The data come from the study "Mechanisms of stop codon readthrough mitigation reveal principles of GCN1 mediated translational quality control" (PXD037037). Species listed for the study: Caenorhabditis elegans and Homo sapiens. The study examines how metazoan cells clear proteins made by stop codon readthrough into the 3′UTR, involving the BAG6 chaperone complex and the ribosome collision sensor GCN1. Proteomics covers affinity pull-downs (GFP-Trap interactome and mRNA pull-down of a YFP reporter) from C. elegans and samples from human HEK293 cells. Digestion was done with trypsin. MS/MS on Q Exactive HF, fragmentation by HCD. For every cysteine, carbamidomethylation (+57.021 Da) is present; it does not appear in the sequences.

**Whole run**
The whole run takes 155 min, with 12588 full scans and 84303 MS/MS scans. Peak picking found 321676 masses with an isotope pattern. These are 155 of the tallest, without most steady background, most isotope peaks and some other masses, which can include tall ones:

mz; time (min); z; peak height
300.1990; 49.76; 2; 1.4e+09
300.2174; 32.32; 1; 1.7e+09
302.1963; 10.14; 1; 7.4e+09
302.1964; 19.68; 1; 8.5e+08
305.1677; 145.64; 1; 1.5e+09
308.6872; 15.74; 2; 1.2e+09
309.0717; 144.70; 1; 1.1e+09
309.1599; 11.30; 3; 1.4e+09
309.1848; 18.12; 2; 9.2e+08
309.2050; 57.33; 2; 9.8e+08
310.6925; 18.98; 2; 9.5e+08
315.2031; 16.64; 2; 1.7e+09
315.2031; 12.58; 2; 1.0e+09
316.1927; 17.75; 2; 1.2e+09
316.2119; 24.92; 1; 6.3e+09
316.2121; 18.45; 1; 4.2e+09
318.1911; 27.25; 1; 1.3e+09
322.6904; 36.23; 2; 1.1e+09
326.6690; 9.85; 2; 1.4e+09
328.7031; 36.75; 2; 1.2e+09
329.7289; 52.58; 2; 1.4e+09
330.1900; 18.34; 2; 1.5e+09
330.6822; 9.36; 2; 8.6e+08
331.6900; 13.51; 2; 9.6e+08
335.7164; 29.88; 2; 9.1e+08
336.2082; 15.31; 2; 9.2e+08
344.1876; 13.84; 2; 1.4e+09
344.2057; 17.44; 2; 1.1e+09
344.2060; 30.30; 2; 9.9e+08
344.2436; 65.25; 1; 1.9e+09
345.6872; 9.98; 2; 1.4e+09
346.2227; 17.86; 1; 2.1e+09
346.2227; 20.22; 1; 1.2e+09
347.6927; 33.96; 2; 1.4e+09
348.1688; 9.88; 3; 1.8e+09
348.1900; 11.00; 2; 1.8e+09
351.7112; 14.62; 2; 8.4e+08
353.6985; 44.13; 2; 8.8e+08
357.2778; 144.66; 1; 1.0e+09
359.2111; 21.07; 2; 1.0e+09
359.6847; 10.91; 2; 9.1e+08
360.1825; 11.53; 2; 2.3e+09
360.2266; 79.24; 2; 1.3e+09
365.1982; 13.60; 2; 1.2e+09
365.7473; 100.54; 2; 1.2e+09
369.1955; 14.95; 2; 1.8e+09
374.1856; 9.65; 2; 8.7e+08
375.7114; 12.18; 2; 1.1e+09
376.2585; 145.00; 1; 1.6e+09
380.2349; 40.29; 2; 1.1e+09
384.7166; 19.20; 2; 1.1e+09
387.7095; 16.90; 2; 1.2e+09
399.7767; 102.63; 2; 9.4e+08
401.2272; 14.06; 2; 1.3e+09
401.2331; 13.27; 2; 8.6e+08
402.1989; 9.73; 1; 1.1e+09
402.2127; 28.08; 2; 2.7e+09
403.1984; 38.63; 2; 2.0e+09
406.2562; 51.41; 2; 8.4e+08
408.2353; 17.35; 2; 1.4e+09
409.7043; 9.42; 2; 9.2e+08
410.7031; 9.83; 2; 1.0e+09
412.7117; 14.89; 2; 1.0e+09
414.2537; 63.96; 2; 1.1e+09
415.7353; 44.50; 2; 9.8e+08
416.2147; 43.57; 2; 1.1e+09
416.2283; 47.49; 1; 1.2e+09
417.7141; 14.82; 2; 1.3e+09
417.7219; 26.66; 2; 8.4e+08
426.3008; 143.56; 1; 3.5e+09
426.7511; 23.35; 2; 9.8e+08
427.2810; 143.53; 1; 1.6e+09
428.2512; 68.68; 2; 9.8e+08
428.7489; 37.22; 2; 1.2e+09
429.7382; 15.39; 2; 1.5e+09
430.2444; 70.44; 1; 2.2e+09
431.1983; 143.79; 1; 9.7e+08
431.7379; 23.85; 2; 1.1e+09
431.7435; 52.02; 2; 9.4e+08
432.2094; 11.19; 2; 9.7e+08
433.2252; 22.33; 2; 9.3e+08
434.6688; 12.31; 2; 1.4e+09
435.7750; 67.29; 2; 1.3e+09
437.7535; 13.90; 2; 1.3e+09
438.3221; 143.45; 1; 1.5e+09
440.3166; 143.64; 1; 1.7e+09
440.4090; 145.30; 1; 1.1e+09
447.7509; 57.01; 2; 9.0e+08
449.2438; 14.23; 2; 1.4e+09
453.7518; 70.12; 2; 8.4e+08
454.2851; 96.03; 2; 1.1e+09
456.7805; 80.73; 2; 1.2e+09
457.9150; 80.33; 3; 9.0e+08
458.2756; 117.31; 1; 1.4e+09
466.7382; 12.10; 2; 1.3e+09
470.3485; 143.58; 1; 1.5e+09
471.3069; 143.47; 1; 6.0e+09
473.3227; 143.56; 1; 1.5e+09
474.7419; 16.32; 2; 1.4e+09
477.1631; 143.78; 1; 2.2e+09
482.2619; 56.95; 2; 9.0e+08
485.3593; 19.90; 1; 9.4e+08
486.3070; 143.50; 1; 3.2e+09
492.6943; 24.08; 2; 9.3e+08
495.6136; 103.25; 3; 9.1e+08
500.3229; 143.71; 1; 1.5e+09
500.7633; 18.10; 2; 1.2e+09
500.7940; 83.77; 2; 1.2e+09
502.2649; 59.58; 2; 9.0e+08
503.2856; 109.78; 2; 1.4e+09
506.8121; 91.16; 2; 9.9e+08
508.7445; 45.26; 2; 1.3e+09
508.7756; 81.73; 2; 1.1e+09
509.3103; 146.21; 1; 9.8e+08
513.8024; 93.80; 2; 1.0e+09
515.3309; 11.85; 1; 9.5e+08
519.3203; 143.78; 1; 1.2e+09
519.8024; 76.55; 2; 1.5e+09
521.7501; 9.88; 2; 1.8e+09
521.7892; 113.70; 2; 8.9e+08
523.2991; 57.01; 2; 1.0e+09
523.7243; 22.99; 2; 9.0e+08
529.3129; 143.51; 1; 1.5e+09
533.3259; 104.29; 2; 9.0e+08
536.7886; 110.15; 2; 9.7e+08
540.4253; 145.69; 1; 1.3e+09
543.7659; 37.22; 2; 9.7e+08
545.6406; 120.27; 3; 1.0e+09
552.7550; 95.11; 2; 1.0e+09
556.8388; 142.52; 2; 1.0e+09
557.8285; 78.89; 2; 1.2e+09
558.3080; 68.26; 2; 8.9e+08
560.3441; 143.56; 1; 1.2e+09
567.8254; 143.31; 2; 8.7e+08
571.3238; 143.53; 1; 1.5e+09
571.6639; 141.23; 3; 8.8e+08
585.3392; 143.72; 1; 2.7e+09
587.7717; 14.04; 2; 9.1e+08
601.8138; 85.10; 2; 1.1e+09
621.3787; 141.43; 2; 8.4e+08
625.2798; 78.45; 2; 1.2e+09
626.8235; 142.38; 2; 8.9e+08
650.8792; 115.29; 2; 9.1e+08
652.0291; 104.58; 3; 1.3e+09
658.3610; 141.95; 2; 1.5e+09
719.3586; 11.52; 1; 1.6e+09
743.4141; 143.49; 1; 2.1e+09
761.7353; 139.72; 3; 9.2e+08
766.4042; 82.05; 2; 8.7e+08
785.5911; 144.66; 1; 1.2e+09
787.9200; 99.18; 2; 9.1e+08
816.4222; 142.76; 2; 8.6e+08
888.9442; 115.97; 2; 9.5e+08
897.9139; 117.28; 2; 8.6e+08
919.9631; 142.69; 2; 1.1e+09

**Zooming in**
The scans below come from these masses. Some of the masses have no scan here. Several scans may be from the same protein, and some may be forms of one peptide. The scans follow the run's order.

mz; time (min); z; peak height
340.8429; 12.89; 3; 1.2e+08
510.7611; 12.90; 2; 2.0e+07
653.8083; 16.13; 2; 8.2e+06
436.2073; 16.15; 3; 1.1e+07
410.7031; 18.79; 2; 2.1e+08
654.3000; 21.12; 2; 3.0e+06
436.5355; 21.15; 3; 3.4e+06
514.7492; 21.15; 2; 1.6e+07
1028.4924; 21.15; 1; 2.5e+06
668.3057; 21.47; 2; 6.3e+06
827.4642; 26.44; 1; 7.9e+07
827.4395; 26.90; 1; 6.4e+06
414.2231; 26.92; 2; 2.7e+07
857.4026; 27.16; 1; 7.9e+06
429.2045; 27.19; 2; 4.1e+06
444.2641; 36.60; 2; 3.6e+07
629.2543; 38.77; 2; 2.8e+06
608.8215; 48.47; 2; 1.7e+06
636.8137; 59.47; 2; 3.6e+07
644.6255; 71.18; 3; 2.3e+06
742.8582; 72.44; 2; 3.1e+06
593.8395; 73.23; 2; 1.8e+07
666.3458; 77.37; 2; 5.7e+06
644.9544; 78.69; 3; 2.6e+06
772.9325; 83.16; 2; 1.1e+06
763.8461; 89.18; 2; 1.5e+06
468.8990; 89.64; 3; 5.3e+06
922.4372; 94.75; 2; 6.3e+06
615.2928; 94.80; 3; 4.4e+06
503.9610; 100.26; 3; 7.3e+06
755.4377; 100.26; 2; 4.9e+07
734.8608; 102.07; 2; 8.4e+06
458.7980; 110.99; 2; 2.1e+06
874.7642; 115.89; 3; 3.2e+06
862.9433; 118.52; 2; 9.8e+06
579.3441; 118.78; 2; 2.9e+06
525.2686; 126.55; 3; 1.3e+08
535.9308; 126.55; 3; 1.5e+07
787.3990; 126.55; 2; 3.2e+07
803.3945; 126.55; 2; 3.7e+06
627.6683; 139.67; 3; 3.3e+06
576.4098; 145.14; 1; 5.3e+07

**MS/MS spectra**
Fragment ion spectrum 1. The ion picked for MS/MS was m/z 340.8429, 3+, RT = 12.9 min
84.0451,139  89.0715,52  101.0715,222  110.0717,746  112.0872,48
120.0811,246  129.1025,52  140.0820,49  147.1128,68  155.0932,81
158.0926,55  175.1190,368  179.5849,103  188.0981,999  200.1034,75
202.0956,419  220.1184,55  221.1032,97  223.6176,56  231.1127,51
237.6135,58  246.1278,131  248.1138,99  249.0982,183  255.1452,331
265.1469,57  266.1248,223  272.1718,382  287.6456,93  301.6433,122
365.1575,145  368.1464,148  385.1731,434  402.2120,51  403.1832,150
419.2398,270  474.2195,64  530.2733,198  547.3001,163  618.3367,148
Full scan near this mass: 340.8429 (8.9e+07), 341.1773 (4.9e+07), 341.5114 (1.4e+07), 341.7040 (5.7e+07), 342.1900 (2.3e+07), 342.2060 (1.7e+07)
Interpreted peaks: y1 +R at 175.1190, y2 +P at 272.1718, y3 +F at 419.2398, y4 +Q at 547.3001, y5 +A at 618.3367, b2 +HQ at 266.1248, b3 +H at 403.1832, b3++ at 202.0956, b4 +A at 474.2195, b4++ at 237.6135, b5++ +Q at 301.6433, y1-NH3 at 158.0926, y2-NH3 at 255.1452, y3-NH3 at 402.2120, y4-NH3 at 530.2733, b2-H2O at 248.1138, b2-NH3 at 249.0982, b3-H2O at 385.1731, internal AQ at 200.1034, Q-NH3 immonium at 84.0451, Q immonium at 101.0715, H immonium at 110.0717, R-NH3 immonium at 112.0872, F immonium at 120.0811
First choice: HQHAQFPR (confident, 99%)

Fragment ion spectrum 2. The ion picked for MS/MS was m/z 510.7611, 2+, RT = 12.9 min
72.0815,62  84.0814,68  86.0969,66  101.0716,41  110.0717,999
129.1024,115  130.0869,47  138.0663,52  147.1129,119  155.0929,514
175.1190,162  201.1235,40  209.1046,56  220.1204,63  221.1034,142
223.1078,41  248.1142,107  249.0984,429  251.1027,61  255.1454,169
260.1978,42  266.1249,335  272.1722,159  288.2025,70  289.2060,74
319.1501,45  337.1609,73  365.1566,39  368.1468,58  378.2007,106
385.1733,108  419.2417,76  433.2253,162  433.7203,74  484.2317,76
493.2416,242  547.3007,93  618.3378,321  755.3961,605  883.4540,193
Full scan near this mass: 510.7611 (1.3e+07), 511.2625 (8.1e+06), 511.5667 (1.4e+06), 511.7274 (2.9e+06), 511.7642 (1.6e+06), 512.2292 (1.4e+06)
Same neutral mass as scan 1, at another charge and at about the same time. Shared peaks include that scan's b2, y1, y2, y3, y4 and y5.
Interpreted peaks: y1 +R at 175.1190, y2 +P at 272.1722, y3 +F at 419.2417, y4 +Q at 547.3007, y5 +A at 618.3378, y6 +H at 755.3961, y6++ at 378.2007, y7 +Q at 883.4540, b2 +HQ at 266.1249, y2-NH3 at 255.1454, y7-NH3++ at 433.7203, b2-H2O at 248.1142, b2-NH3 at 249.0984, b3-H2O at 385.1733, internal HA at 209.1046, internal QHA at 337.1609, internal HAQF at 484.2317, Q immonium at 101.0716, H immonium at 110.0717
First choice: HQHAQFPR (confident, 99%)

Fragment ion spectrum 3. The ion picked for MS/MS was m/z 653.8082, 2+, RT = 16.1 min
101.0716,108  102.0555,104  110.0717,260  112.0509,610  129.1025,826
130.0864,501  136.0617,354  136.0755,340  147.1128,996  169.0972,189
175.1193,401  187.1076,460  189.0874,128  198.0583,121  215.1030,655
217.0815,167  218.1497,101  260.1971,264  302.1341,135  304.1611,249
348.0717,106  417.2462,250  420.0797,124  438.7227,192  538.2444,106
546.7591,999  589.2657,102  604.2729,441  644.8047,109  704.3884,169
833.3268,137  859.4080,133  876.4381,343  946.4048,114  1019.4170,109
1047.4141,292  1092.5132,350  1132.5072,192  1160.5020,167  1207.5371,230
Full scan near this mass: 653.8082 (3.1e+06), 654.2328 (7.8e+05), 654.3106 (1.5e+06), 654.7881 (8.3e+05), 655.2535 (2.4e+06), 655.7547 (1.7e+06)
Interpreted peaks: y1 +K at 147.1128, y2 +L at 260.1971, y5 +RCQ at 704.3884, y7 +GD at 876.4381, y7++ at 438.7227, y9 +SE at 1092.5132, y9++ at 546.7591, y10 +D at 1207.5371, y10++ at 604.2729, b2 +VD at 215.1030, b3 +S at 302.1341, b9 at 1047.4141, b10 +L at 1160.5020, y1-H2O at 129.1025, y1-NH3 at 130.0864, y7-NH3 at 859.4080, y9-NH3++ at 538.2444, a2 at 187.1076, a9 at 1019.4170, a10 at 1132.5072, precursor-H2O++ at 644.8047, internal SE-CO at 189.0874, internal SE at 217.0815, Q immonium at 101.0716, E immonium at 102.0555
First choice: VDSEGDRCQLK (confident, 99%)

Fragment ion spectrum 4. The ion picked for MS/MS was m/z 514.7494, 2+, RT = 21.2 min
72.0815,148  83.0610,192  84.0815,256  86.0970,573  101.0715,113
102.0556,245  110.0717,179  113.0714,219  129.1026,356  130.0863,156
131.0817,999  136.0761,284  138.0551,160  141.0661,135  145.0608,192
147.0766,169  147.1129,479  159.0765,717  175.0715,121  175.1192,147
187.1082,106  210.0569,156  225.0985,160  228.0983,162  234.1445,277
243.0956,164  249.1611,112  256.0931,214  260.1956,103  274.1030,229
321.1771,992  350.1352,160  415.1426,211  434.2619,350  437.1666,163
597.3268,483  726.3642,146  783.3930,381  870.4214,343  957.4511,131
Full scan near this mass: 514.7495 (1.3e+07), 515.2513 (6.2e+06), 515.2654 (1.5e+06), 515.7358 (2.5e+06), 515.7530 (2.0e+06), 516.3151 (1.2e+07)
Interpreted peaks: y1 +K at 147.1129, y2 +S at 234.1445, y3 +S at 321.1771, y4 +I at 434.2619, y5 +Y at 597.3268, y6 +E at 726.3642, y7 +G at 783.3930, y8 +S at 870.4214, y9 +S at 957.4511, b2 +AS at 159.0765, y1-H2O at 129.1026, y1-NH3 at 130.0863, b2-H2O at 141.0661, b3-H2O at 228.0983, a2 at 131.0817, internal SG at 145.0608, internal SS-CO at 147.0766, internal SS at 175.0715, internal SGE-H2O at 256.0931, internal SGE at 274.1030, internal GEY at 350.1352, internal SGEY at 437.1666, K-NH3 immonium at 84.0815, L/I immonium at 86.0970, E immonium at 102.0556, Y immonium at 136.0761
First choice: ASSGEYISSK (confident, 99%)

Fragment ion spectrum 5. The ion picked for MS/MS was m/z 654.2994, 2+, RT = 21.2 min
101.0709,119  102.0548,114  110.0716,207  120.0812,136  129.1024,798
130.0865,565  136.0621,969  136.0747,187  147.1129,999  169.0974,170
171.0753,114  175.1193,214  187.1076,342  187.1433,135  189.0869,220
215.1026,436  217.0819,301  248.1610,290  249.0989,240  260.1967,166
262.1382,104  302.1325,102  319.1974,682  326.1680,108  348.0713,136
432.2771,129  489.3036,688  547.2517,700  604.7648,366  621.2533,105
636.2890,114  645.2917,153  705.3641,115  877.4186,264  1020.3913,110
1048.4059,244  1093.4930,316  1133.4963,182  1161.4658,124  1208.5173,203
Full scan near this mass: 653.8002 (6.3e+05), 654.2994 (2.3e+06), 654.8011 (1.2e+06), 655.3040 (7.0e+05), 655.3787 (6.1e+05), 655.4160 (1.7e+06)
Against scan 3, this peptide measures about 0.98 Da heavier. The peaks in common include scan 3's b2, b3, y1 and y2. Moved by the same mass, divided by the ion's charge: scan 3's b9 to 1048.4059, y5 to 705.3641, y7 to 877.4186, y9 to 1093.4930, y9++ to 547.2517.
Interpreted peaks: y1 +K at 147.1129, y2 +L at 260.1967, y5 +RCQ[Deamidated] at 705.3641, y7 +GD at 877.4186, y9 +SE at 1093.4930, y9++ at 547.2517, y10 +D at 1208.5173, y10++ at 604.7648, b2 +VD at 215.1026, b3 +S at 302.1325, b9 at 1048.4059, y1-H2O at 129.1024, y1-NH3 at 130.0865, a2 at 187.1076, precursor-H2O++ at 645.2917, internal SE-CO at 189.0869, internal SE at 217.0819, E immonium at 102.0548
First choice: VDSEGDRCQ[Deamidated]LK (confident, 99%)

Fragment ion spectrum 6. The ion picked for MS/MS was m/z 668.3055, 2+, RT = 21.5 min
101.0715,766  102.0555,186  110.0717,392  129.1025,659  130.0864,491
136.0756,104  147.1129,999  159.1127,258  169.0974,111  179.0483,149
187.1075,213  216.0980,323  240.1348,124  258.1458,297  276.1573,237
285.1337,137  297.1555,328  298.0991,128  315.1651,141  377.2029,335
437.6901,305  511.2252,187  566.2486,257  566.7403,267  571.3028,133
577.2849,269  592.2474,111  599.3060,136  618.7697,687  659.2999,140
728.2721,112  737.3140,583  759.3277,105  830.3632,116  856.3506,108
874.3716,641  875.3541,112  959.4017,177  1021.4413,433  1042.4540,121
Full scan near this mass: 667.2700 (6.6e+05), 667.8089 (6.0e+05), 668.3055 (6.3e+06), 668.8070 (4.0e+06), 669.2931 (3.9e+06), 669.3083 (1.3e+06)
Interpreted peaks: y1 +K at 147.1129, y2 +E at 276.1573, y3 +T at 377.2029, y5 +AE at 577.2849, y6 +C at 737.3140, y7 +H at 874.3716, y7++ at 437.6901, y8 +F at 1021.4413, y8++ at 511.2252, y10++ +SQ at 618.7697, b2 +VS at 187.1075, b3 +Q at 315.1651, b6 +FHC at 759.3277, b7 +A at 830.3632, b8 +E at 959.4017, y1-H2O at 129.1025, y1-NH3 at 130.0864, y2-H2O at 258.1458, y9-H2O++ at 566.2486, y9-NH3++ at 566.7403, b2-H2O at 169.0974, b3-H2O at 297.1555, a2 at 159.1127, precursor-H2O++ at 659.2999, internal SQ at 216.0980, internal FH at 285.1337, internal HC at 298.0991, Q immonium at 101.0715, E immonium at 102.0555, H immonium at 110.0717
First choice: VSQFHCAETEK (confident, 99%)

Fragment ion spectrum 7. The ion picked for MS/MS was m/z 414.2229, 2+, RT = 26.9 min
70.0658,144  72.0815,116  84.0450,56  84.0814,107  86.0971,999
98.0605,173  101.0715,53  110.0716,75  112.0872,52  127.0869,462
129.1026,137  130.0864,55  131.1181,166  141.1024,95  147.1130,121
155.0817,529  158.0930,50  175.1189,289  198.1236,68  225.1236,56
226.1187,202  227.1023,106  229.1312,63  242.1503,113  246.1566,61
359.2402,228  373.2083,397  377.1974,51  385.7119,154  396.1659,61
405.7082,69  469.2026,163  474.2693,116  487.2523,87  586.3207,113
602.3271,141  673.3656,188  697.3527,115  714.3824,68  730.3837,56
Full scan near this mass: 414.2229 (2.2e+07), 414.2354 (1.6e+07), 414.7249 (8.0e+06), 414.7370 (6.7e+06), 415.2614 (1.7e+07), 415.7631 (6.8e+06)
Interpreted peaks: y1 +R at 175.1189, y2 +A at 246.1566, y3 +L at 359.2402, y4 +D at 474.2693, y5 +Q at 602.3271, y6 +Q at 730.3837, b2 +PQ at 226.1187, b4 +QD at 469.2026, y1-NH3 at 158.0930, y2-NH3 at 229.1312, a2 at 198.1236, precursor-NH3++ at 405.7082, P immonium at 70.0658, Q-NH3 immonium at 84.0450, L/I immonium at 86.0971, Q immonium at 101.0715, R-NH3 immonium at 112.0872
First choice: PQQDLAR (confident, 99%)

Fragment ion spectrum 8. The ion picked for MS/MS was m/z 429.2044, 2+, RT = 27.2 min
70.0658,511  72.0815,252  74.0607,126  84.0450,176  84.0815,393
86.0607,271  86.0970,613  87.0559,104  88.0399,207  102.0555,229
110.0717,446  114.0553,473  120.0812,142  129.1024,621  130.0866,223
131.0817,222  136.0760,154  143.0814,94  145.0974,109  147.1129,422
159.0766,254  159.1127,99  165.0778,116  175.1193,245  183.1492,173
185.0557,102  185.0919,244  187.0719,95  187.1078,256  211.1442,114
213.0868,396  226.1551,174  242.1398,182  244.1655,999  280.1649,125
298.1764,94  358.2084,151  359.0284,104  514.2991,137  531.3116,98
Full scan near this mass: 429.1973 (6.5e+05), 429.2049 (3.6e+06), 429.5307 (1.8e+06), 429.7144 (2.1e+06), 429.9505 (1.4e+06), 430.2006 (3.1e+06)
Interpreted peaks: y1 +K at 147.1129, y2 +P at 244.1655, y3 +N at 358.2084, y5 +GV at 514.2991, b1 +[Acetyl]-A at 114.0553, y1-H2O at 129.1024, y1-NH3 at 130.0866, y2-H2O at 226.1551, a1 at 86.0607, P immonium at 70.0658, V immonium at 72.0815, K-NH3 immonium at 84.0815, N immonium at 87.0559, D immonium at 88.0399
First choice: [Acetyl]-ADDGVNPK (confident, 99%)

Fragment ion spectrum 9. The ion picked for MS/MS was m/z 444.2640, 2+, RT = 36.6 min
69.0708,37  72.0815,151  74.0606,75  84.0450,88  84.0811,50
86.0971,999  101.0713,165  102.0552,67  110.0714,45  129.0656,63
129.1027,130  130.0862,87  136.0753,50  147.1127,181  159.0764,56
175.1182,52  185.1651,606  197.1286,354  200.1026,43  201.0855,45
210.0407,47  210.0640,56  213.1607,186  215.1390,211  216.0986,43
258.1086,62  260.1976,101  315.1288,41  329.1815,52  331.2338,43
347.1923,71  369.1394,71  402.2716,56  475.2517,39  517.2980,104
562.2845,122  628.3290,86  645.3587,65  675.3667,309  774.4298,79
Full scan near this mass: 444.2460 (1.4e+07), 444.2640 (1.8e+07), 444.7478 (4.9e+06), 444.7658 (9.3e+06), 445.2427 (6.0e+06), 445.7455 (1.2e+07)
Interpreted peaks: y1 +K at 147.1127, y3 +AE at 347.1923, y4 +Q at 475.2517, y5 +S at 562.2845, y6 +L at 675.3667, y7 +V at 774.4298, b2 +IV at 213.1607, y1-H2O at 129.1027, y1-NH3 at 130.0862, y3-H2O at 329.1815, a2 at 185.1651, internal QA at 200.1026, internal AE at 201.0855, internal SQ at 216.0986, V immonium at 72.0815, E-H2O immonium at 84.0450, K-NH3 immonium at 84.0811, L/I immonium at 86.0971, Q immonium at 101.0713, E immonium at 102.0552
First choice: IVLSQAEK (probable, 95%)

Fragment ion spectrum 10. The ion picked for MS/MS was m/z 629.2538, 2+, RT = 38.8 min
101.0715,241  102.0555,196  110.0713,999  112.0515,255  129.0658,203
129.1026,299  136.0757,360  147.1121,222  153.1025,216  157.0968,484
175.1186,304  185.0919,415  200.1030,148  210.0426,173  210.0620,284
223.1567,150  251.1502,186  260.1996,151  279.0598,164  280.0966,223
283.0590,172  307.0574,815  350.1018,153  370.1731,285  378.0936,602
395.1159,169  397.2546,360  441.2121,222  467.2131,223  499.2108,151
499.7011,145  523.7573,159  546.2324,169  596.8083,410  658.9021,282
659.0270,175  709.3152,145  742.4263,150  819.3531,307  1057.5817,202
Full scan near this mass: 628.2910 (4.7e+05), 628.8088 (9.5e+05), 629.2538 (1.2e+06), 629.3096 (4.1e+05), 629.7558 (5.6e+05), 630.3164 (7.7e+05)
Interpreted peaks: none
First choice: no confident match

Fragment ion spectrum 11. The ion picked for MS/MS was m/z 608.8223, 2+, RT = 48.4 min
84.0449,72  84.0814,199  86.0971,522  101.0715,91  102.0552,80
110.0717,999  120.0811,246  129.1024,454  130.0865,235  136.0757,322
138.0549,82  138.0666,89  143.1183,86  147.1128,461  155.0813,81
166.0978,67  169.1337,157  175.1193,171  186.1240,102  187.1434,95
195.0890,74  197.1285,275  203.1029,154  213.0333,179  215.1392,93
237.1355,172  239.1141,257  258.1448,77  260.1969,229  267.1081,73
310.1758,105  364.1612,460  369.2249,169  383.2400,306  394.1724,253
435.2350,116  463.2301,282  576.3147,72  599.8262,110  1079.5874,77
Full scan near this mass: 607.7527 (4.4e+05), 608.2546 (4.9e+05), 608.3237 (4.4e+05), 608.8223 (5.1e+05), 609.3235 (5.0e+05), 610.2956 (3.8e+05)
Interpreted peaks: y1 +K at 147.1128, y2 +L at 260.1969, y9 at 1079.5874, b2 +HT at 239.1141, y1-H2O at 129.1024, y1-NH3 at 130.0865, precursor-H2O++ at 599.8262, K-NH3 immonium at 84.0814, L/I immonium at 86.0971, H immonium at 110.0717, Y immonium at 136.0757
First choice: HTIVNNYDLK (probable, 90%)

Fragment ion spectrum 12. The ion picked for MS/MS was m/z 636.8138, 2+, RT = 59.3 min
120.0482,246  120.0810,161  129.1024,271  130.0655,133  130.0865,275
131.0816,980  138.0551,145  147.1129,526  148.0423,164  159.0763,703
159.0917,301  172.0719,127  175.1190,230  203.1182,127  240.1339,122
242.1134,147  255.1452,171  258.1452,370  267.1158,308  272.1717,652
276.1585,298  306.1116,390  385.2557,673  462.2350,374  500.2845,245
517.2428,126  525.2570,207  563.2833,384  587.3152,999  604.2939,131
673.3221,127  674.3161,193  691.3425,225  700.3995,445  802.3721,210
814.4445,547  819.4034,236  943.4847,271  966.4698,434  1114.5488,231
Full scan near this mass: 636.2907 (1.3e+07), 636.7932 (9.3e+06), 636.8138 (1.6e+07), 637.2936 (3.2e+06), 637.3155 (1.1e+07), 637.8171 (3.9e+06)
Interpreted peaks: y1 +R at 175.1190, y2 +P at 272.1717, y3 +L at 385.2557, y4 +D at 500.2845, y5 +S at 587.3152, y6 +L at 700.3995, y7 +N at 814.4445, y8 +E at 943.4847, y10 +GN at 1114.5488, b2 +AS at 159.0763, y2-NH3 at 255.1452, a2 at 131.0816, internal GN at 172.0719
First choice: ASGNENLSDLPR (confident, 99%)

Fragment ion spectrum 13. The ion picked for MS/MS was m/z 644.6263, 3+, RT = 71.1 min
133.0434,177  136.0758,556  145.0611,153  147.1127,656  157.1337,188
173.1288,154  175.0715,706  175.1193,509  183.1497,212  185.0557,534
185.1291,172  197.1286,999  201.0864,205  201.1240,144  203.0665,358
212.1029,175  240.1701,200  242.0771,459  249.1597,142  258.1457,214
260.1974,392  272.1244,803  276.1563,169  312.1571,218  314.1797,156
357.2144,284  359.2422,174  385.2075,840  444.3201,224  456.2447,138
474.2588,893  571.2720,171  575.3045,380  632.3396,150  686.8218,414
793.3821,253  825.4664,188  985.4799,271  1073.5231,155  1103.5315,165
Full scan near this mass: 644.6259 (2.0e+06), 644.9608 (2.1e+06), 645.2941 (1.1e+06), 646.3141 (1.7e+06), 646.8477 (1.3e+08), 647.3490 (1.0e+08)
Interpreted peaks: y1 +K at 147.1127, y2 +E at 276.1563, y4 +PT at 474.2588, y5 +T at 575.3045, y8 +CHI at 985.4799, y11++ +CNL at 686.8218, y14++ +GGV at 793.3821, b2 +DS at 203.0665, y2-H2O at 258.1457, y4-H2O at 456.2447, b2-H2O at 185.0557, b3-H2O at 242.0771, a2 at 175.0715, internal SG at 145.0611, C(cam) immonium at 133.0434
First choice: DSGSGGVCNLCHITPTEK (probable, 90%)

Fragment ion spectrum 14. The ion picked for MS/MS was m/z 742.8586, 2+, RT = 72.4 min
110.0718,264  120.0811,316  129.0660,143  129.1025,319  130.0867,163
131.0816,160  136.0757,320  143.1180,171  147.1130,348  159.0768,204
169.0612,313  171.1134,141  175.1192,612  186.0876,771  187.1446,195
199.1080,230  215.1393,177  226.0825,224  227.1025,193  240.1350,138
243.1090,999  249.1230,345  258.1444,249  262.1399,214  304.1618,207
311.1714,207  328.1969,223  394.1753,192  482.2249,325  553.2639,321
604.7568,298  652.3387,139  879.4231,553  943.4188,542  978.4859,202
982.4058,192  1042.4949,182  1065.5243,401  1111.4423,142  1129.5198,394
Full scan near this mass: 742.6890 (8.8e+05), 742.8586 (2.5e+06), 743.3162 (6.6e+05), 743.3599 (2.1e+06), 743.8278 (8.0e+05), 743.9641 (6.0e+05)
Interpreted peaks: y1 +K at 147.1130, y2 +D at 262.1399, y4 +GY at 482.2249, y5 +A at 553.2639, y9 at 943.4188, y10 +V at 1042.4949, y11 +S at 1129.5198, b2 +GQ at 186.0876, b3 +G at 243.1090, y1-H2O at 129.1025, y1-NH3 at 130.0867, y9-CH4SO at 879.4231, y10-CH4SO at 978.4859, y11-CH4SO at 1065.5243, b2-NH3 at 169.0612, b3-NH3 at 226.0825, internal AG at 129.0660, internal GL-CO at 143.1180, internal GL at 171.1134, internal GLS-H2O at 240.1350, internal GLS at 258.1444, Y immonium at 136.0757
First choice: GQGLSVGSM[Oxidation]VAGYDK (confident, 99%)

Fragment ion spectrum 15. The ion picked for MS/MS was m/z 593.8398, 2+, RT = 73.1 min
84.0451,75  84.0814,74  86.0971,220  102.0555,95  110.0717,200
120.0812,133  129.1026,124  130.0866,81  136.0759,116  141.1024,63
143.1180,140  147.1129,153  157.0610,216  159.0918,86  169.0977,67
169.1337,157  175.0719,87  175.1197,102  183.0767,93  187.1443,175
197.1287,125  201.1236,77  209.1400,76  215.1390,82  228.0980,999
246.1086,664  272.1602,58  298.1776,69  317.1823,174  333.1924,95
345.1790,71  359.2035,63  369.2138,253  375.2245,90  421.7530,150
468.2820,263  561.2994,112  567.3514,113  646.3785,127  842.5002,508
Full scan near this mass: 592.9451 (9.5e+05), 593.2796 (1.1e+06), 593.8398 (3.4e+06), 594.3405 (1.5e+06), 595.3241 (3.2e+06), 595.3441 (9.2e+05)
Interpreted peaks: y1 +K at 147.1129, y3 +VE at 375.2245, y6 +TAV at 646.3785, y8 +PV at 842.5002, y8++ at 421.7530, b2 +SS at 175.0719, b3 +A at 246.1086, b4 +V at 345.1790, y1-H2O at 129.1026, y1-NH3 at 130.0866, b2-H2O at 157.0610, b3-H2O at 228.0980, a4 at 317.1823, internal VP-CO at 169.1337, internal VP at 197.1287, internal VT at 201.1236, internal VTA at 272.1602, internal PVT at 298.1776, internal PVTA at 369.2138, internal PVTAV at 468.2820, internal PVTAVV at 567.3514, E-H2O immonium at 84.0451, K-NH3 immonium at 84.0814, E immonium at 102.0555
First choice: SSAVPVTAVVEK (confident, 99%)

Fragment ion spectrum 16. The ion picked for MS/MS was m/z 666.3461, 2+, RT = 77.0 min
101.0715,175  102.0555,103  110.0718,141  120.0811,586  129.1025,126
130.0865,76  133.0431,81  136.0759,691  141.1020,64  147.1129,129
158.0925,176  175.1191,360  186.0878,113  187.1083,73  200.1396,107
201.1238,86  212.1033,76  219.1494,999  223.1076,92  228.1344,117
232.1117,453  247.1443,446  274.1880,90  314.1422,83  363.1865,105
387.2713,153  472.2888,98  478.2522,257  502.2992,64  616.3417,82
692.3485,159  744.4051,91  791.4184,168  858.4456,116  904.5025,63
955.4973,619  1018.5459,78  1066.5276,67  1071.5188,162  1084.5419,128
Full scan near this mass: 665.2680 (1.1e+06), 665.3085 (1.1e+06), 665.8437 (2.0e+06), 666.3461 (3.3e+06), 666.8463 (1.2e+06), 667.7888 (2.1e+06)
Interpreted peaks: y1 +K at 147.1129, y3 +SE at 363.1865, y6 +TDI at 692.3485, y7 +V at 791.4184, y8 +L at 904.5025, y9 +N at 1018.5459, b2 +NA at 186.0878, y1-H2O at 129.1025, y1-NH3 at 130.0865, a2 at 158.0925, Q immonium at 101.0715, E immonium at 102.0555
First choice: NAQNLVTDISEK (probable, 90%)
Likely interfering peptide: FVEPNQNDLVR, 2+, precursor 665.84. Ions: y1 at 175.1191, b2 at 247.1443, y2 at 274.1880, y3 at 387.2713, y4 at 502.2992, y5 at 616.3417, y6 at 744.4051, y7 at 858.4456, y8 at 955.4973, y9 at 1084.5419

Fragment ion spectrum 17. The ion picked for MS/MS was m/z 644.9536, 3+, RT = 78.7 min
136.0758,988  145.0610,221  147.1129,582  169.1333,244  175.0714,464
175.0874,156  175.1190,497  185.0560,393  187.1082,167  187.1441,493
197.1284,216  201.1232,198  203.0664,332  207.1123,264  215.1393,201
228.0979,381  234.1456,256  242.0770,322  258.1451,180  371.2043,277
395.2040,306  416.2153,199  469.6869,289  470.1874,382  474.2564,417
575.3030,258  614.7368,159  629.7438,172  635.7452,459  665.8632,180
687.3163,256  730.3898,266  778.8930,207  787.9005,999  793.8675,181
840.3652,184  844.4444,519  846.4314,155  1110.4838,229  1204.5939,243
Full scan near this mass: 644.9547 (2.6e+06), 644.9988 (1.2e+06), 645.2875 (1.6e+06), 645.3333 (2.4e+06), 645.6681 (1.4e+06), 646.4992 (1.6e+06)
Relative to scan 13, this peptide measures about 0.98 Da heavier. The peaks in common include that scan's b2, y1, y4 and y5. Shifted by that mass, divided by the ion's charge: scan 13's y11++ to 687.3163, y14++ to 793.8675.
Interpreted peaks: y1 +K at 147.1129, y4 +PTE at 474.2564, y5 +T at 575.3030, y11++ at 687.3163, y14++ +GGV at 793.8675, b2 +DS at 203.0664, y2-H2O at 258.1451, b2-H2O at 185.0560, b3-H2O at 242.0770, a2 at 175.0714
First choice: DSGSGGVCN[Deamidated]LCHITPTEK (probable, 85%); else anything else (unlikely, 15%)

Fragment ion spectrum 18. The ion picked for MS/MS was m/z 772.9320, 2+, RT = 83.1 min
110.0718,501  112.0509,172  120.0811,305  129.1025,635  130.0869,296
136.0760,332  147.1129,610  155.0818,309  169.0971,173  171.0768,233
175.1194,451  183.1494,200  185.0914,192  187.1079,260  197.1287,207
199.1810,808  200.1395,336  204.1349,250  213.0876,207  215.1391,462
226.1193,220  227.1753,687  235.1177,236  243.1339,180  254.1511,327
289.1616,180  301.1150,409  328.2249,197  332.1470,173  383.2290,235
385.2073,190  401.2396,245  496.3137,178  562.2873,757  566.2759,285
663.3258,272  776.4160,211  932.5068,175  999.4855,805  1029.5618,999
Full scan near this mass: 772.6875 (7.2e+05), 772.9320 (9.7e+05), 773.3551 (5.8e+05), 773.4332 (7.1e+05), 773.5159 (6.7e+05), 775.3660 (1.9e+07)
Interpreted peaks: y1 +K at 147.1129, y6 at 562.2873, y7 +T at 663.3258, y8 +L at 776.4160, y10 +GV at 932.5068, y11 +P at 1029.5618, b2 +II at 227.1753, b3 +T at 328.2249, y1-H2O at 129.1025, y1-NH3 at 130.0869, a2 at 199.1810, internal PGV at 254.1511
First choice: IITSTPGVLTPSSGSK (confident, 99%)

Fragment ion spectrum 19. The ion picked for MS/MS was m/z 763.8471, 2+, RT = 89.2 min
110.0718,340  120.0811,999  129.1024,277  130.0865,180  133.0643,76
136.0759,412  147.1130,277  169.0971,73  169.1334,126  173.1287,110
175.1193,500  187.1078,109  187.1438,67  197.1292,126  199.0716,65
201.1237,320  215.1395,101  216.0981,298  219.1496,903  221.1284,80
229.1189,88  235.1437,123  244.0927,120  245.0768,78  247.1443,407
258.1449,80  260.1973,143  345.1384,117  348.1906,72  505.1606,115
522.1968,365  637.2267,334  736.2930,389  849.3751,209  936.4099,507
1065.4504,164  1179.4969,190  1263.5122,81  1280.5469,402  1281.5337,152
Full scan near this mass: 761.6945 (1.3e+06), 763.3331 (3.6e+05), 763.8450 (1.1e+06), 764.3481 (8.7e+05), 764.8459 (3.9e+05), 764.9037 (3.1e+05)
Interpreted peaks: none
First choice: not identified

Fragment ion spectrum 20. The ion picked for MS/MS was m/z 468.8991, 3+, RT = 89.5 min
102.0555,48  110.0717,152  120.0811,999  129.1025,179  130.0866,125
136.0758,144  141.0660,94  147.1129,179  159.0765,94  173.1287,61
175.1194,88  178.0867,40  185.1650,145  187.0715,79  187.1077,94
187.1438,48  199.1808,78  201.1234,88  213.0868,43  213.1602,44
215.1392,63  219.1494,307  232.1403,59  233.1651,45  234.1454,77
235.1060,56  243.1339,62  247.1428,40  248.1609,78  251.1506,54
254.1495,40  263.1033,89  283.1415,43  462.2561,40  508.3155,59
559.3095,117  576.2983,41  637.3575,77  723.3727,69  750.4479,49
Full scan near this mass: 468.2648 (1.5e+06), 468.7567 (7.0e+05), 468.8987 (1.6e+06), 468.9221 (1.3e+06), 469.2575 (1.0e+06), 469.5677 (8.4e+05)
Interpreted peaks: y1 +K at 147.1129, y2 +S at 234.1454, y4 +DI at 462.2561, y5 +P at 559.3095, b2 +FV at 247.1428, y1-H2O at 129.1025, y1-NH3 at 130.0866, a2 at 219.1494, internal DA-CO at 159.0765, internal IS-CO at 173.1287, internal DA at 187.0715, internal IS at 201.1234, internal PD at 213.0868, internal FD-CO at 235.1060, internal FD at 263.1033, E immonium at 102.0555, H immonium at 110.0717, F immonium at 120.0811
First choice: FVFDAEHPDISK (probable, 90%)

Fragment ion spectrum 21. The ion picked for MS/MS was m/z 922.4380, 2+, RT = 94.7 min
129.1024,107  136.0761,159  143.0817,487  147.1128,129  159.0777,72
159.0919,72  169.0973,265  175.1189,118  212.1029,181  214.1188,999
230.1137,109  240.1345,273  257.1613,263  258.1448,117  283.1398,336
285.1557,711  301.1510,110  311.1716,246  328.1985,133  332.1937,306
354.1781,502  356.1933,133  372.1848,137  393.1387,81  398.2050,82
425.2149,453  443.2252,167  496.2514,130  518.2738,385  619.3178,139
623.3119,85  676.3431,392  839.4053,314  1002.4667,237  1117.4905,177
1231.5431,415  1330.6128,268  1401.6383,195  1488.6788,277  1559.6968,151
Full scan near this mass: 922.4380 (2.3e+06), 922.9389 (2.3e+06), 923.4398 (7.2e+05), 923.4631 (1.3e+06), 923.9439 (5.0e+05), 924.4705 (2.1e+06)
Interpreted peaks: y1 +K at 147.1128, y3 +GQ at 332.1937, y4 +W at 518.2738, y5 +T at 619.3178, y6 +G at 676.3431, y7 +Y at 839.4053, y8 +Y at 1002.4667, y9 +D at 1117.4905, y10 +N at 1231.5431, y11 +V at 1330.6128, y12 +A at 1401.6383, y13 +S at 1488.6788, b2 +AA at 143.0817, b3 +A at 214.1188, b4 +A at 285.1557, b5 +A at 356.1933, b6 +S at 443.2252, y1-H2O at 129.1024, y2-H2O at 257.1613, y2-NH3 at 258.1448, b6-H2O at 425.2149, b7-H2O at 496.2514, a5 at 328.1985, internal AS at 159.0777, internal AAS-H2O at 212.1029, internal AAS at 230.1137, internal AAAS at 301.1510, internal NDY at 393.1387, Y immonium at 136.0761, W immonium at 159.0919
First choice: AAAAASAVNDYYGTWGQK (confident, 99%)

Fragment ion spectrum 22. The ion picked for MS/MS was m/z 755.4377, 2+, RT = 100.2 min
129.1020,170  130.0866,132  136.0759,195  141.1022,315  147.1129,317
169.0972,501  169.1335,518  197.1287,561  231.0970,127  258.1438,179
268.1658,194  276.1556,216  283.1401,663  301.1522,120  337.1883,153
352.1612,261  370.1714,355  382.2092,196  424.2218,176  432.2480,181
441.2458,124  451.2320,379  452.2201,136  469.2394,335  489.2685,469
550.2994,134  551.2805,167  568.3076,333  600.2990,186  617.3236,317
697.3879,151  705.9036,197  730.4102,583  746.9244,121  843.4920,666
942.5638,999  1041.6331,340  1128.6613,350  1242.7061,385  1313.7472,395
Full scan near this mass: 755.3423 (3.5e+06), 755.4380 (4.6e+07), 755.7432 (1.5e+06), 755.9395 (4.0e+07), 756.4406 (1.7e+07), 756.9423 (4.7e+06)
Interpreted peaks: y1 +K at 147.1129, y2 +E at 276.1556, y4 +GV at 432.2480, y5 +G at 489.2685, y6 +Q at 617.3236, y7 +L at 730.4102, y8 +L at 843.4920, y9 +V at 942.5638, y10 +V at 1041.6331, y11 +S at 1128.6613, y12 +N at 1242.7061, y13 +A at 1313.7472, y14++ +P at 705.9036, b2 +VP at 197.1287, b3 +A at 268.1658, b4 +N at 382.2092, b5 +S at 469.2394, b6 +V at 568.3076, y1-H2O at 129.1020, y1-NH3 at 130.0866, y2-H2O at 258.1438, y6-NH3 at 600.2990, y14-NH3++ at 697.3879, b5-H2O at 451.2320, b5-NH3 at 452.2201, b6-H2O at 550.2994, b6-NH3 at 551.2805, a2 at 169.1335, a5 at 441.2458, precursor-NH3++ at 746.9244, internal PA-CO at 141.1022, internal PA at 169.0972, internal PAN at 283.1401, internal NSV at 301.1522, internal PANS at 370.1714
First choice: VPANSVVLLQGGVEK (confident, 99%)

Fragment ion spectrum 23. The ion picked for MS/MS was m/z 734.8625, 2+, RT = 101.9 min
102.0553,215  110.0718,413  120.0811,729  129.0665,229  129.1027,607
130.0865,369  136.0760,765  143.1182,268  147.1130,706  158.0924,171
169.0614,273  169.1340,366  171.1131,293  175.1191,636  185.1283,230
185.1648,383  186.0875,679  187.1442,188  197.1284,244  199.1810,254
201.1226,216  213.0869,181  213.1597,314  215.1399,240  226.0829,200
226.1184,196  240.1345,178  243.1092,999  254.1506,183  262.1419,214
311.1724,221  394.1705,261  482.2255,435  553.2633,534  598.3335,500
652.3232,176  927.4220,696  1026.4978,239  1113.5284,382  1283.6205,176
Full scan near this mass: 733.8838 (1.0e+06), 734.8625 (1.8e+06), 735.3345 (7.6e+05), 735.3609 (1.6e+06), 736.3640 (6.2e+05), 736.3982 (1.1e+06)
Compared with scan 14, this peptide measures about 15.99 Da lighter. Recurring here: that scan's b2, b3, y1, y2, y4 and y5. Moved by the same mass: that scan's y9 to 927.4220, y10 to 1026.4978, y11 to 1113.5284.
Interpreted peaks: y1 +K at 147.1130, y2 +D at 262.1419, y4 +GY at 482.2255, y5 +A at 553.2633, y6 +V at 652.3232, y9 +GSM at 927.4220, y10 +V at 1026.4978, y11 +S at 1113.5284, y13 +GL at 1283.6205, b2 +GQ at 186.0875, b3 +G at 243.1092, y1-H2O at 129.1027, y1-NH3 at 130.0865, b2-NH3 at 169.0614, b3-NH3 at 226.0829, a2 at 158.0924, internal AG at 129.0665, internal GL-CO at 143.1182, internal GL at 171.1131, internal LS at 201.1226, Y immonium at 136.0760
First choice: GQGLSVGSMVAGYDK (confident, 99%)

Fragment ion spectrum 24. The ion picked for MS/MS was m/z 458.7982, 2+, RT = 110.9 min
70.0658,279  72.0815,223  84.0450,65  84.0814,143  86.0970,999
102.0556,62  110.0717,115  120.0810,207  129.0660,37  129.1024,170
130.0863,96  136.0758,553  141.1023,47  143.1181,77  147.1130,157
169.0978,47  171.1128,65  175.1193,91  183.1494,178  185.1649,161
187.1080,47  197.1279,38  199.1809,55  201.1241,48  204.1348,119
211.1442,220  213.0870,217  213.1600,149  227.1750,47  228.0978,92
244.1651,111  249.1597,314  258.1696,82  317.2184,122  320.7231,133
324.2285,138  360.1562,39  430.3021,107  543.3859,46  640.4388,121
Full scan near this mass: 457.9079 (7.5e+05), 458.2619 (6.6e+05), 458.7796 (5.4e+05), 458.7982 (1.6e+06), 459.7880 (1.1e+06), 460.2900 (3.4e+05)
Interpreted peaks: y1 +K at 147.1130, y2 +G at 204.1348, y3 +L at 317.2184, y4 +I at 430.3021, y5 +I at 543.3859, y6 +P at 640.4388, y6++ at 320.7231, y1-H2O at 129.1024, y1-NH3 at 130.0863, y2-NH3 at 187.1080, a2 at 249.1597, internal LG-CO at 143.1181, internal LG at 171.1128, internal PI-CO at 183.1494, internal II-CO at 199.1809, internal PI at 211.1442, internal II at 227.1750, internal PII at 324.2285, P immonium at 70.0658, K-NH3 immonium at 84.0814, L/I immonium at 86.0970, Y immonium at 136.0758
First choice: LYPIILGK (probable, 95%)

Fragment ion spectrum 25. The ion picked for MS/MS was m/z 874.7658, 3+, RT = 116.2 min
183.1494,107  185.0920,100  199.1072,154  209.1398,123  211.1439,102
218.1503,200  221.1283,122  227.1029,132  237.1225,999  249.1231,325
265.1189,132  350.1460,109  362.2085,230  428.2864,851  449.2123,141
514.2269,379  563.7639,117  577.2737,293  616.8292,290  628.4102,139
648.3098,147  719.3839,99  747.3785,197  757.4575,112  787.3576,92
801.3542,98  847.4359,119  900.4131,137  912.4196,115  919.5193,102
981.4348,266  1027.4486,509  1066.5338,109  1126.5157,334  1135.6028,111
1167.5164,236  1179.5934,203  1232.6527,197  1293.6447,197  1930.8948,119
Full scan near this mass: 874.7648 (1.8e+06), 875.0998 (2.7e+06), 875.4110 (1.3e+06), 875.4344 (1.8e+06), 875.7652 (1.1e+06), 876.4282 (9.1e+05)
Interpreted peaks: y2 +AK at 218.1503, y4 +PL at 428.2864, y6 +SI at 628.4102, y8 +YQ at 919.5193, y10 +SE at 1135.6028, y11 +P at 1232.6527, y11++ at 616.8292, y19++ at 1066.5338, y21++ +PE at 1179.5934, b2 +TY at 265.1189, a2 at 237.1225
First choice: TYPEGYRPPDDVPSEYQSIPLAK (probable, 90%)

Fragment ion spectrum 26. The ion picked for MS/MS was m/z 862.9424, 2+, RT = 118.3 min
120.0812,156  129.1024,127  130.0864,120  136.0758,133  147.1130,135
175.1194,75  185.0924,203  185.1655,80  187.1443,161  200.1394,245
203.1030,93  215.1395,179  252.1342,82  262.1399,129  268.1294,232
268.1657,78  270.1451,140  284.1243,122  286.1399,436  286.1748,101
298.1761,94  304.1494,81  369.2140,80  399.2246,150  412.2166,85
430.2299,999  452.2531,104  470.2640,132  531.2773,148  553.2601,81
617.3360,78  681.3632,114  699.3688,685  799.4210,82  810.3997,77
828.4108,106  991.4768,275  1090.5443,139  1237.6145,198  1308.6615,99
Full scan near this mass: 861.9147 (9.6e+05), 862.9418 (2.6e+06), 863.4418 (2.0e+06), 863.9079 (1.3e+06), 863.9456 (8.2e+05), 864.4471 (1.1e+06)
Interpreted peaks: y1 +K at 147.1130, y2 +D at 262.1399, y4 +PA at 430.2299, y5 +T at 531.2773, y7 +PA at 699.3688, y8 +E at 828.4108, y9 +Y at 991.4768, y10 +V at 1090.5443, y11 +F at 1237.6145, b2 +TT at 203.1030, b3 +T at 304.1494, y1-H2O at 129.1024, y1-NH3 at 130.0864, y4-H2O at 412.2166, y7-H2O at 681.3632, y8-H2O at 810.3997, b2-H2O at 185.0924, b3-H2O at 286.1399, b4-H2O at 399.2246, b5-H2O at 470.2640, b6-H2O at 617.3360, internal TL-CO at 187.1443, internal TL at 215.1395, internal PAT-H2O at 252.1342, internal TLA-H2O at 268.1657, internal PAT at 270.1451, internal PAD at 284.1243, internal TLA at 286.1748, internal PATPAD at 553.2601, F immonium at 120.0812, Y immonium at 136.0758
First choice: TTTLAFVYEPATPADK (confident, 99%)

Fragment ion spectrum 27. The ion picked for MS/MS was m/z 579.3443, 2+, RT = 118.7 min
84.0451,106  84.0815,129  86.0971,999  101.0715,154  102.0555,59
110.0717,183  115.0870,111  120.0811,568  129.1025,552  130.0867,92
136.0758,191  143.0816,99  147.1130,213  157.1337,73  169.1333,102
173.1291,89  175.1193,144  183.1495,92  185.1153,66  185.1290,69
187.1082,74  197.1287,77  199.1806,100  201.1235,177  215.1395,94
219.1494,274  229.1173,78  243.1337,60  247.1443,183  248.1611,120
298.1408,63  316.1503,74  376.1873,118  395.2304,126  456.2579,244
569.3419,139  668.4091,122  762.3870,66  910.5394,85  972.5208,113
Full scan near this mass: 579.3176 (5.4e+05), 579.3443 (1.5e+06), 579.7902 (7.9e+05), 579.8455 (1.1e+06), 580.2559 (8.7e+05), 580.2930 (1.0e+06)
Interpreted peaks: y1 +R at 175.1193, y4 +PPS at 456.2579, y5 +L at 569.3419, y6 +V at 668.4091, y8 +EI at 910.5394, b2 +FV at 247.1443, b3 +E at 376.1873, a2 at 219.1494, internal VE-CO at 201.1235, internal EI-CO at 215.1395, internal VE at 229.1173, internal EI at 243.1337, internal LPPS at 395.2304, E-H2O immonium at 84.0451, L/I immonium at 86.0971, E immonium at 102.0555, F immonium at 120.0811
First choice: FVEIVLPPSR via the M+1 peak (probable, 90%)

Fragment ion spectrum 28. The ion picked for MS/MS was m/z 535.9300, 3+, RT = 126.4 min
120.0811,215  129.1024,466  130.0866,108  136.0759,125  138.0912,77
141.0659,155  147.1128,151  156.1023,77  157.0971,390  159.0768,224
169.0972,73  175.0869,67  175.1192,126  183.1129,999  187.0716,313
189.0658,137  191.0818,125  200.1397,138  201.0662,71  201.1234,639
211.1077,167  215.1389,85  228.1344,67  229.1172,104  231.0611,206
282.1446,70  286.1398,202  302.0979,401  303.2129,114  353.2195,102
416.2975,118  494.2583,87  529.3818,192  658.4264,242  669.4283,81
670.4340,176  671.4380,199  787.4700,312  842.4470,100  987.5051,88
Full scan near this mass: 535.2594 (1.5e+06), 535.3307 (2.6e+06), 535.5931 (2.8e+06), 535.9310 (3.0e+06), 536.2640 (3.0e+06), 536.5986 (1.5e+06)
Interpreted peaks: y1 +K at 147.1128, y2 +R at 303.2129, y3 +L at 416.2975, y4 +L at 529.3818, y5 +E at 658.4264, y6 +E at 787.4700, b2 +EV at 229.1172, y1-H2O at 129.1024, y1-NH3 at 130.0866, y3-NH3++ at 200.1397, y7-H2O++ at 494.2583, b2-H2O at 211.1077, b3-H2O at 282.1446, a2 at 201.1234, internal VAD at 286.1398, internal ADD at 302.0979
First choice: EVADDAW[Dioxidation]EELLRK (probable, 85%); else anything else (unlikely, 15%)

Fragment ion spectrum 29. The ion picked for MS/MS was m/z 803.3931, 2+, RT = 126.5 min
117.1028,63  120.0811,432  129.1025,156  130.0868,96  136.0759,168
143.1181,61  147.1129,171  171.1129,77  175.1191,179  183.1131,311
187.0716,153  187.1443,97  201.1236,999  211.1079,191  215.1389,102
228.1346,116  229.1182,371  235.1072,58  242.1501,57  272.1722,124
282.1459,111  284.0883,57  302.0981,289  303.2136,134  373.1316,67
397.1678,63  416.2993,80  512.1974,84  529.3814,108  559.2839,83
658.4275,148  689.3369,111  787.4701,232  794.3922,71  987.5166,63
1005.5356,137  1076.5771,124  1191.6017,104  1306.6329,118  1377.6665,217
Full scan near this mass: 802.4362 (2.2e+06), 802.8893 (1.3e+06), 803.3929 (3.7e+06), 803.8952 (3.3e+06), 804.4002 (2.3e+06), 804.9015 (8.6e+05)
Same neutral mass as scan 28, in a different charge state and at about the same time. The peaks in common include that scan's b2, y1, y2, y3, y4, y5 and y6.
Interpreted peaks: y1 +K at 147.1129, y2 +R at 303.2136, y3 +L at 416.2993, y4 +L at 529.3814, y5 +E at 658.4275, y6 +E at 787.4701, y7 +W[Dioxidation] at 1005.5356, y8 +A at 1076.5771, y9 +D at 1191.6017, y10 +D at 1306.6329, y11 +A at 1377.6665, y11++ at 689.3369, b2 +EV at 229.1182, y1-H2O at 129.1025, y1-NH3 at 130.0868, y7-H2O at 987.5166, b2-H2O at 211.1079, b3-H2O at 282.1459, b4-H2O at 397.1678, b5-H2O at 512.1974, a2 at 201.1236, precursor-H2O++ at 794.3922, internal VA-CO at 143.1181, internal VA at 171.1129, internal AD at 187.0716, internal ADD at 302.0981
First choice: EVADDAW[Dioxidation]EELLRK (probable, 90%)

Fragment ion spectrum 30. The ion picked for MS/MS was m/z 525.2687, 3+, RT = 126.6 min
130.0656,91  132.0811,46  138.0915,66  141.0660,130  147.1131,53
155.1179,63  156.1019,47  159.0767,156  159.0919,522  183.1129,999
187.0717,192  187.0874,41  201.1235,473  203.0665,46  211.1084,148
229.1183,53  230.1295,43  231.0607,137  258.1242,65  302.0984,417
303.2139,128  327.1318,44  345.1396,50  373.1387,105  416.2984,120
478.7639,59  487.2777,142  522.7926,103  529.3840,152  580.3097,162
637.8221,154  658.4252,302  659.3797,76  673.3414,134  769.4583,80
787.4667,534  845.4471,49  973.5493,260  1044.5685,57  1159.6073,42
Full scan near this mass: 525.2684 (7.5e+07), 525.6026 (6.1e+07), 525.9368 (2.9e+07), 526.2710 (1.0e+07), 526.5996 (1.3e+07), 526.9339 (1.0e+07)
Compared with scan 28, this peptide measures about 31.98 Da lighter. Shared peaks include scan 28's b2, y1, y2, y3, y4, y5 and y6.
Interpreted peaks: y1 +K at 147.1131, y2 +R at 303.2139, y3 +L at 416.2984, y4 +L at 529.3840, y5 +E at 658.4252, y6 +E at 787.4667, y7 +W at 973.5493, y7++ at 487.2777, y8++ +A at 522.7926, y9 +D at 1159.6073, y9++ at 580.3097, y10++ +D at 637.8221, y11++ +A at 673.3414, b2 +EV at 229.1183, y6-H2O at 769.4583, y7-NH3++ at 478.7639, b2-H2O at 211.1084, a2 at 201.1235, internal AD-CO at 159.0767, internal AD at 187.0717, internal DD-CO at 203.0665, internal AW-CO at 230.1295, internal DD at 231.0607, internal AW at 258.1242, internal ADD at 302.0984, internal ADDA at 373.1387, W immonium at 159.0919
First choice: EVADDAWEELLRK (confident, 99%)

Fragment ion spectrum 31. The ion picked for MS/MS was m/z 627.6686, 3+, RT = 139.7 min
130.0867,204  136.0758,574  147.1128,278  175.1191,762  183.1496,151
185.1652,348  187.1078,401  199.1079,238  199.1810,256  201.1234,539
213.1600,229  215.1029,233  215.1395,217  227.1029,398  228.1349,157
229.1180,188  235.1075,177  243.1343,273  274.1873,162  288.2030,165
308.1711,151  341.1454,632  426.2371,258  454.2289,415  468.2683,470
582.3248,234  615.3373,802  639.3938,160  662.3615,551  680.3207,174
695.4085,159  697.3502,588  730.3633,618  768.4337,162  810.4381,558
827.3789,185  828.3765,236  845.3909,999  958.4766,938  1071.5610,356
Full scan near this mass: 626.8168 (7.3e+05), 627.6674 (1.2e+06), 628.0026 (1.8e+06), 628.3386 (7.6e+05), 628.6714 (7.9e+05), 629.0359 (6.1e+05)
Interpreted peaks: y1 +R at 175.1191, y2 +V at 274.1873, y4 +GH at 468.2683, y5 +F at 615.3373, y5++ at 308.1711, y6 +D at 730.3633, y7 +D at 845.3909, y8 +L at 958.4766, y9 +L at 1071.5610, b2 +DL at 229.1180, b6 at 697.3502, b7 +I at 810.4381, y7-H2O at 827.3789, b6-NH3 at 680.3207, a2 at 201.1234, internal PE-CO at 199.1079, internal PE at 227.1029, internal NI at 228.1349, internal PEN at 341.1454, internal PENI at 454.2289
First choice: DLKPENILLDDFGHVR (confident, 99%)

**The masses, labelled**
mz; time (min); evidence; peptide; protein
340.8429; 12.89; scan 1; HQHAQFPR; asg-2
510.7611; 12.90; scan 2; HQHAQFPR; asg-2
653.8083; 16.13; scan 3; VDSEGDRCQLK; pbs-5
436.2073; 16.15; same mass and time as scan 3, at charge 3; VDSEGDRCQLK; pbs-5
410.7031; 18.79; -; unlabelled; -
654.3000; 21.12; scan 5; VDSEGDRCQ[Deamidated]LK; pbs-5
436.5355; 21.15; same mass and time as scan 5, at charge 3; VDSEGDRCQ[Deamidated]LK; pbs-5
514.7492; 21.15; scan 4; ASSGEYISSK; pbs-5
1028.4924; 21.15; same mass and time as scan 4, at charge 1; ASSGEYISSK; pbs-5
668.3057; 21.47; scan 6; VSQFHCAETEK; ipgm-1
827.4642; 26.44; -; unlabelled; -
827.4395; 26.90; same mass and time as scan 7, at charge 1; PQQDLAR; TTBK1
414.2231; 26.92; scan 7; PQQDLAR; TTBK1
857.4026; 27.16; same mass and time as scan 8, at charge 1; [Acetyl]-ADDGVNPK; snu-13
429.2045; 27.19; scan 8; [Acetyl]-ADDGVNPK; snu-13
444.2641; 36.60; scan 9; IVLSQAEK; F13E6.1 (or a close relative)
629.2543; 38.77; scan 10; unlabelled; -
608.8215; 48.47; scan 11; HTIVNNYDLK; him-4
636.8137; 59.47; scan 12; ASGNENLSDLPR; Xaa-Pro dipeptidase (O44995)
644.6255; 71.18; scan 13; DSGSGGVCNLCHITPTEK; pbs-5
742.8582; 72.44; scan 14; GQGLSVGSM[Oxidation]VAGYDK; pbs-5
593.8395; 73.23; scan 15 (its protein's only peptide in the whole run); SSAVPVTAVVEK; dss-1 (rests on one peptide)
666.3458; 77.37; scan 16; NAQNLVTDISEK; tin-13
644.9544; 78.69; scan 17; DSGSGGVCN[Deamidated]LCHITPTEK; pbs-5
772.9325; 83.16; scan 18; IITSTPGVLTPSSGSK; him-4
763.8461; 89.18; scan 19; unlabelled; -
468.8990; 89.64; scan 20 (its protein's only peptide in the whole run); FVFDAEHPDISK; asfl-1 (rests on one peptide)
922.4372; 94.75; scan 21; AAAAASAVNDYYGTWGQK; C3H1-type domain-containing protein (Q9N3F7)
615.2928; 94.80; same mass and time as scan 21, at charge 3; AAAAASAVNDYYGTWGQK; C3H1-type domain-containing protein (Q9N3F7)
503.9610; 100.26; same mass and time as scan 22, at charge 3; VPANSVVLLQGGVEK; Xaa-Pro dipeptidase (O44995)
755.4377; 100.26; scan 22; VPANSVVLLQGGVEK; Xaa-Pro dipeptidase (O44995)
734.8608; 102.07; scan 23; GQGLSVGSMVAGYDK; pbs-5
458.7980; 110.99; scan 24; LYPIILGK; him-4
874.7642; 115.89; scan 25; TYPEGYRPPDDVPSEYQSIPLAK; csn-5
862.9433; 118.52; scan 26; TTTLAFVYEPATPADK; pbs-5
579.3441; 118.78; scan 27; FVEIVLPPSR via the M+1 peak; -
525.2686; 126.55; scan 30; EVADDAWEELLRK; col-106
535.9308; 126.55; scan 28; EVADDAW[Dioxidation]EELLRK; col-106
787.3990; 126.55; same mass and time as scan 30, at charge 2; EVADDAWEELLRK; col-106
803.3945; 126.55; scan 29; EVADDAW[Dioxidation]EELLRK; col-106
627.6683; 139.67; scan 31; DLKPENILLDDFGHVR; grk-1
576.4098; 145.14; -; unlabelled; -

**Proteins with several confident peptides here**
- Scans 3, 4, 5, 13, 14, 17, 23 and 26: 5 peptides of Proteasome subunit pbs-5 (pbs-5, Q9XUV0). These scans cover residues 65-80, 91-100, 163-177, 185-195 and 238-255 of its 284 residues.
- Scans 11, 18 and 24: 3 peptides of Hemicentin (him-4, G5EG33). These scans cover residues 2862-2869, 3437-3446 and 4138-4153 of its 5198 residues.
- Scans 12 and 22: 2 peptides of Xaa-Pro dipeptidase (CELE_K12C11.1, O44995). These scans cover residues 32-46 and 457-468 of its 498 residues.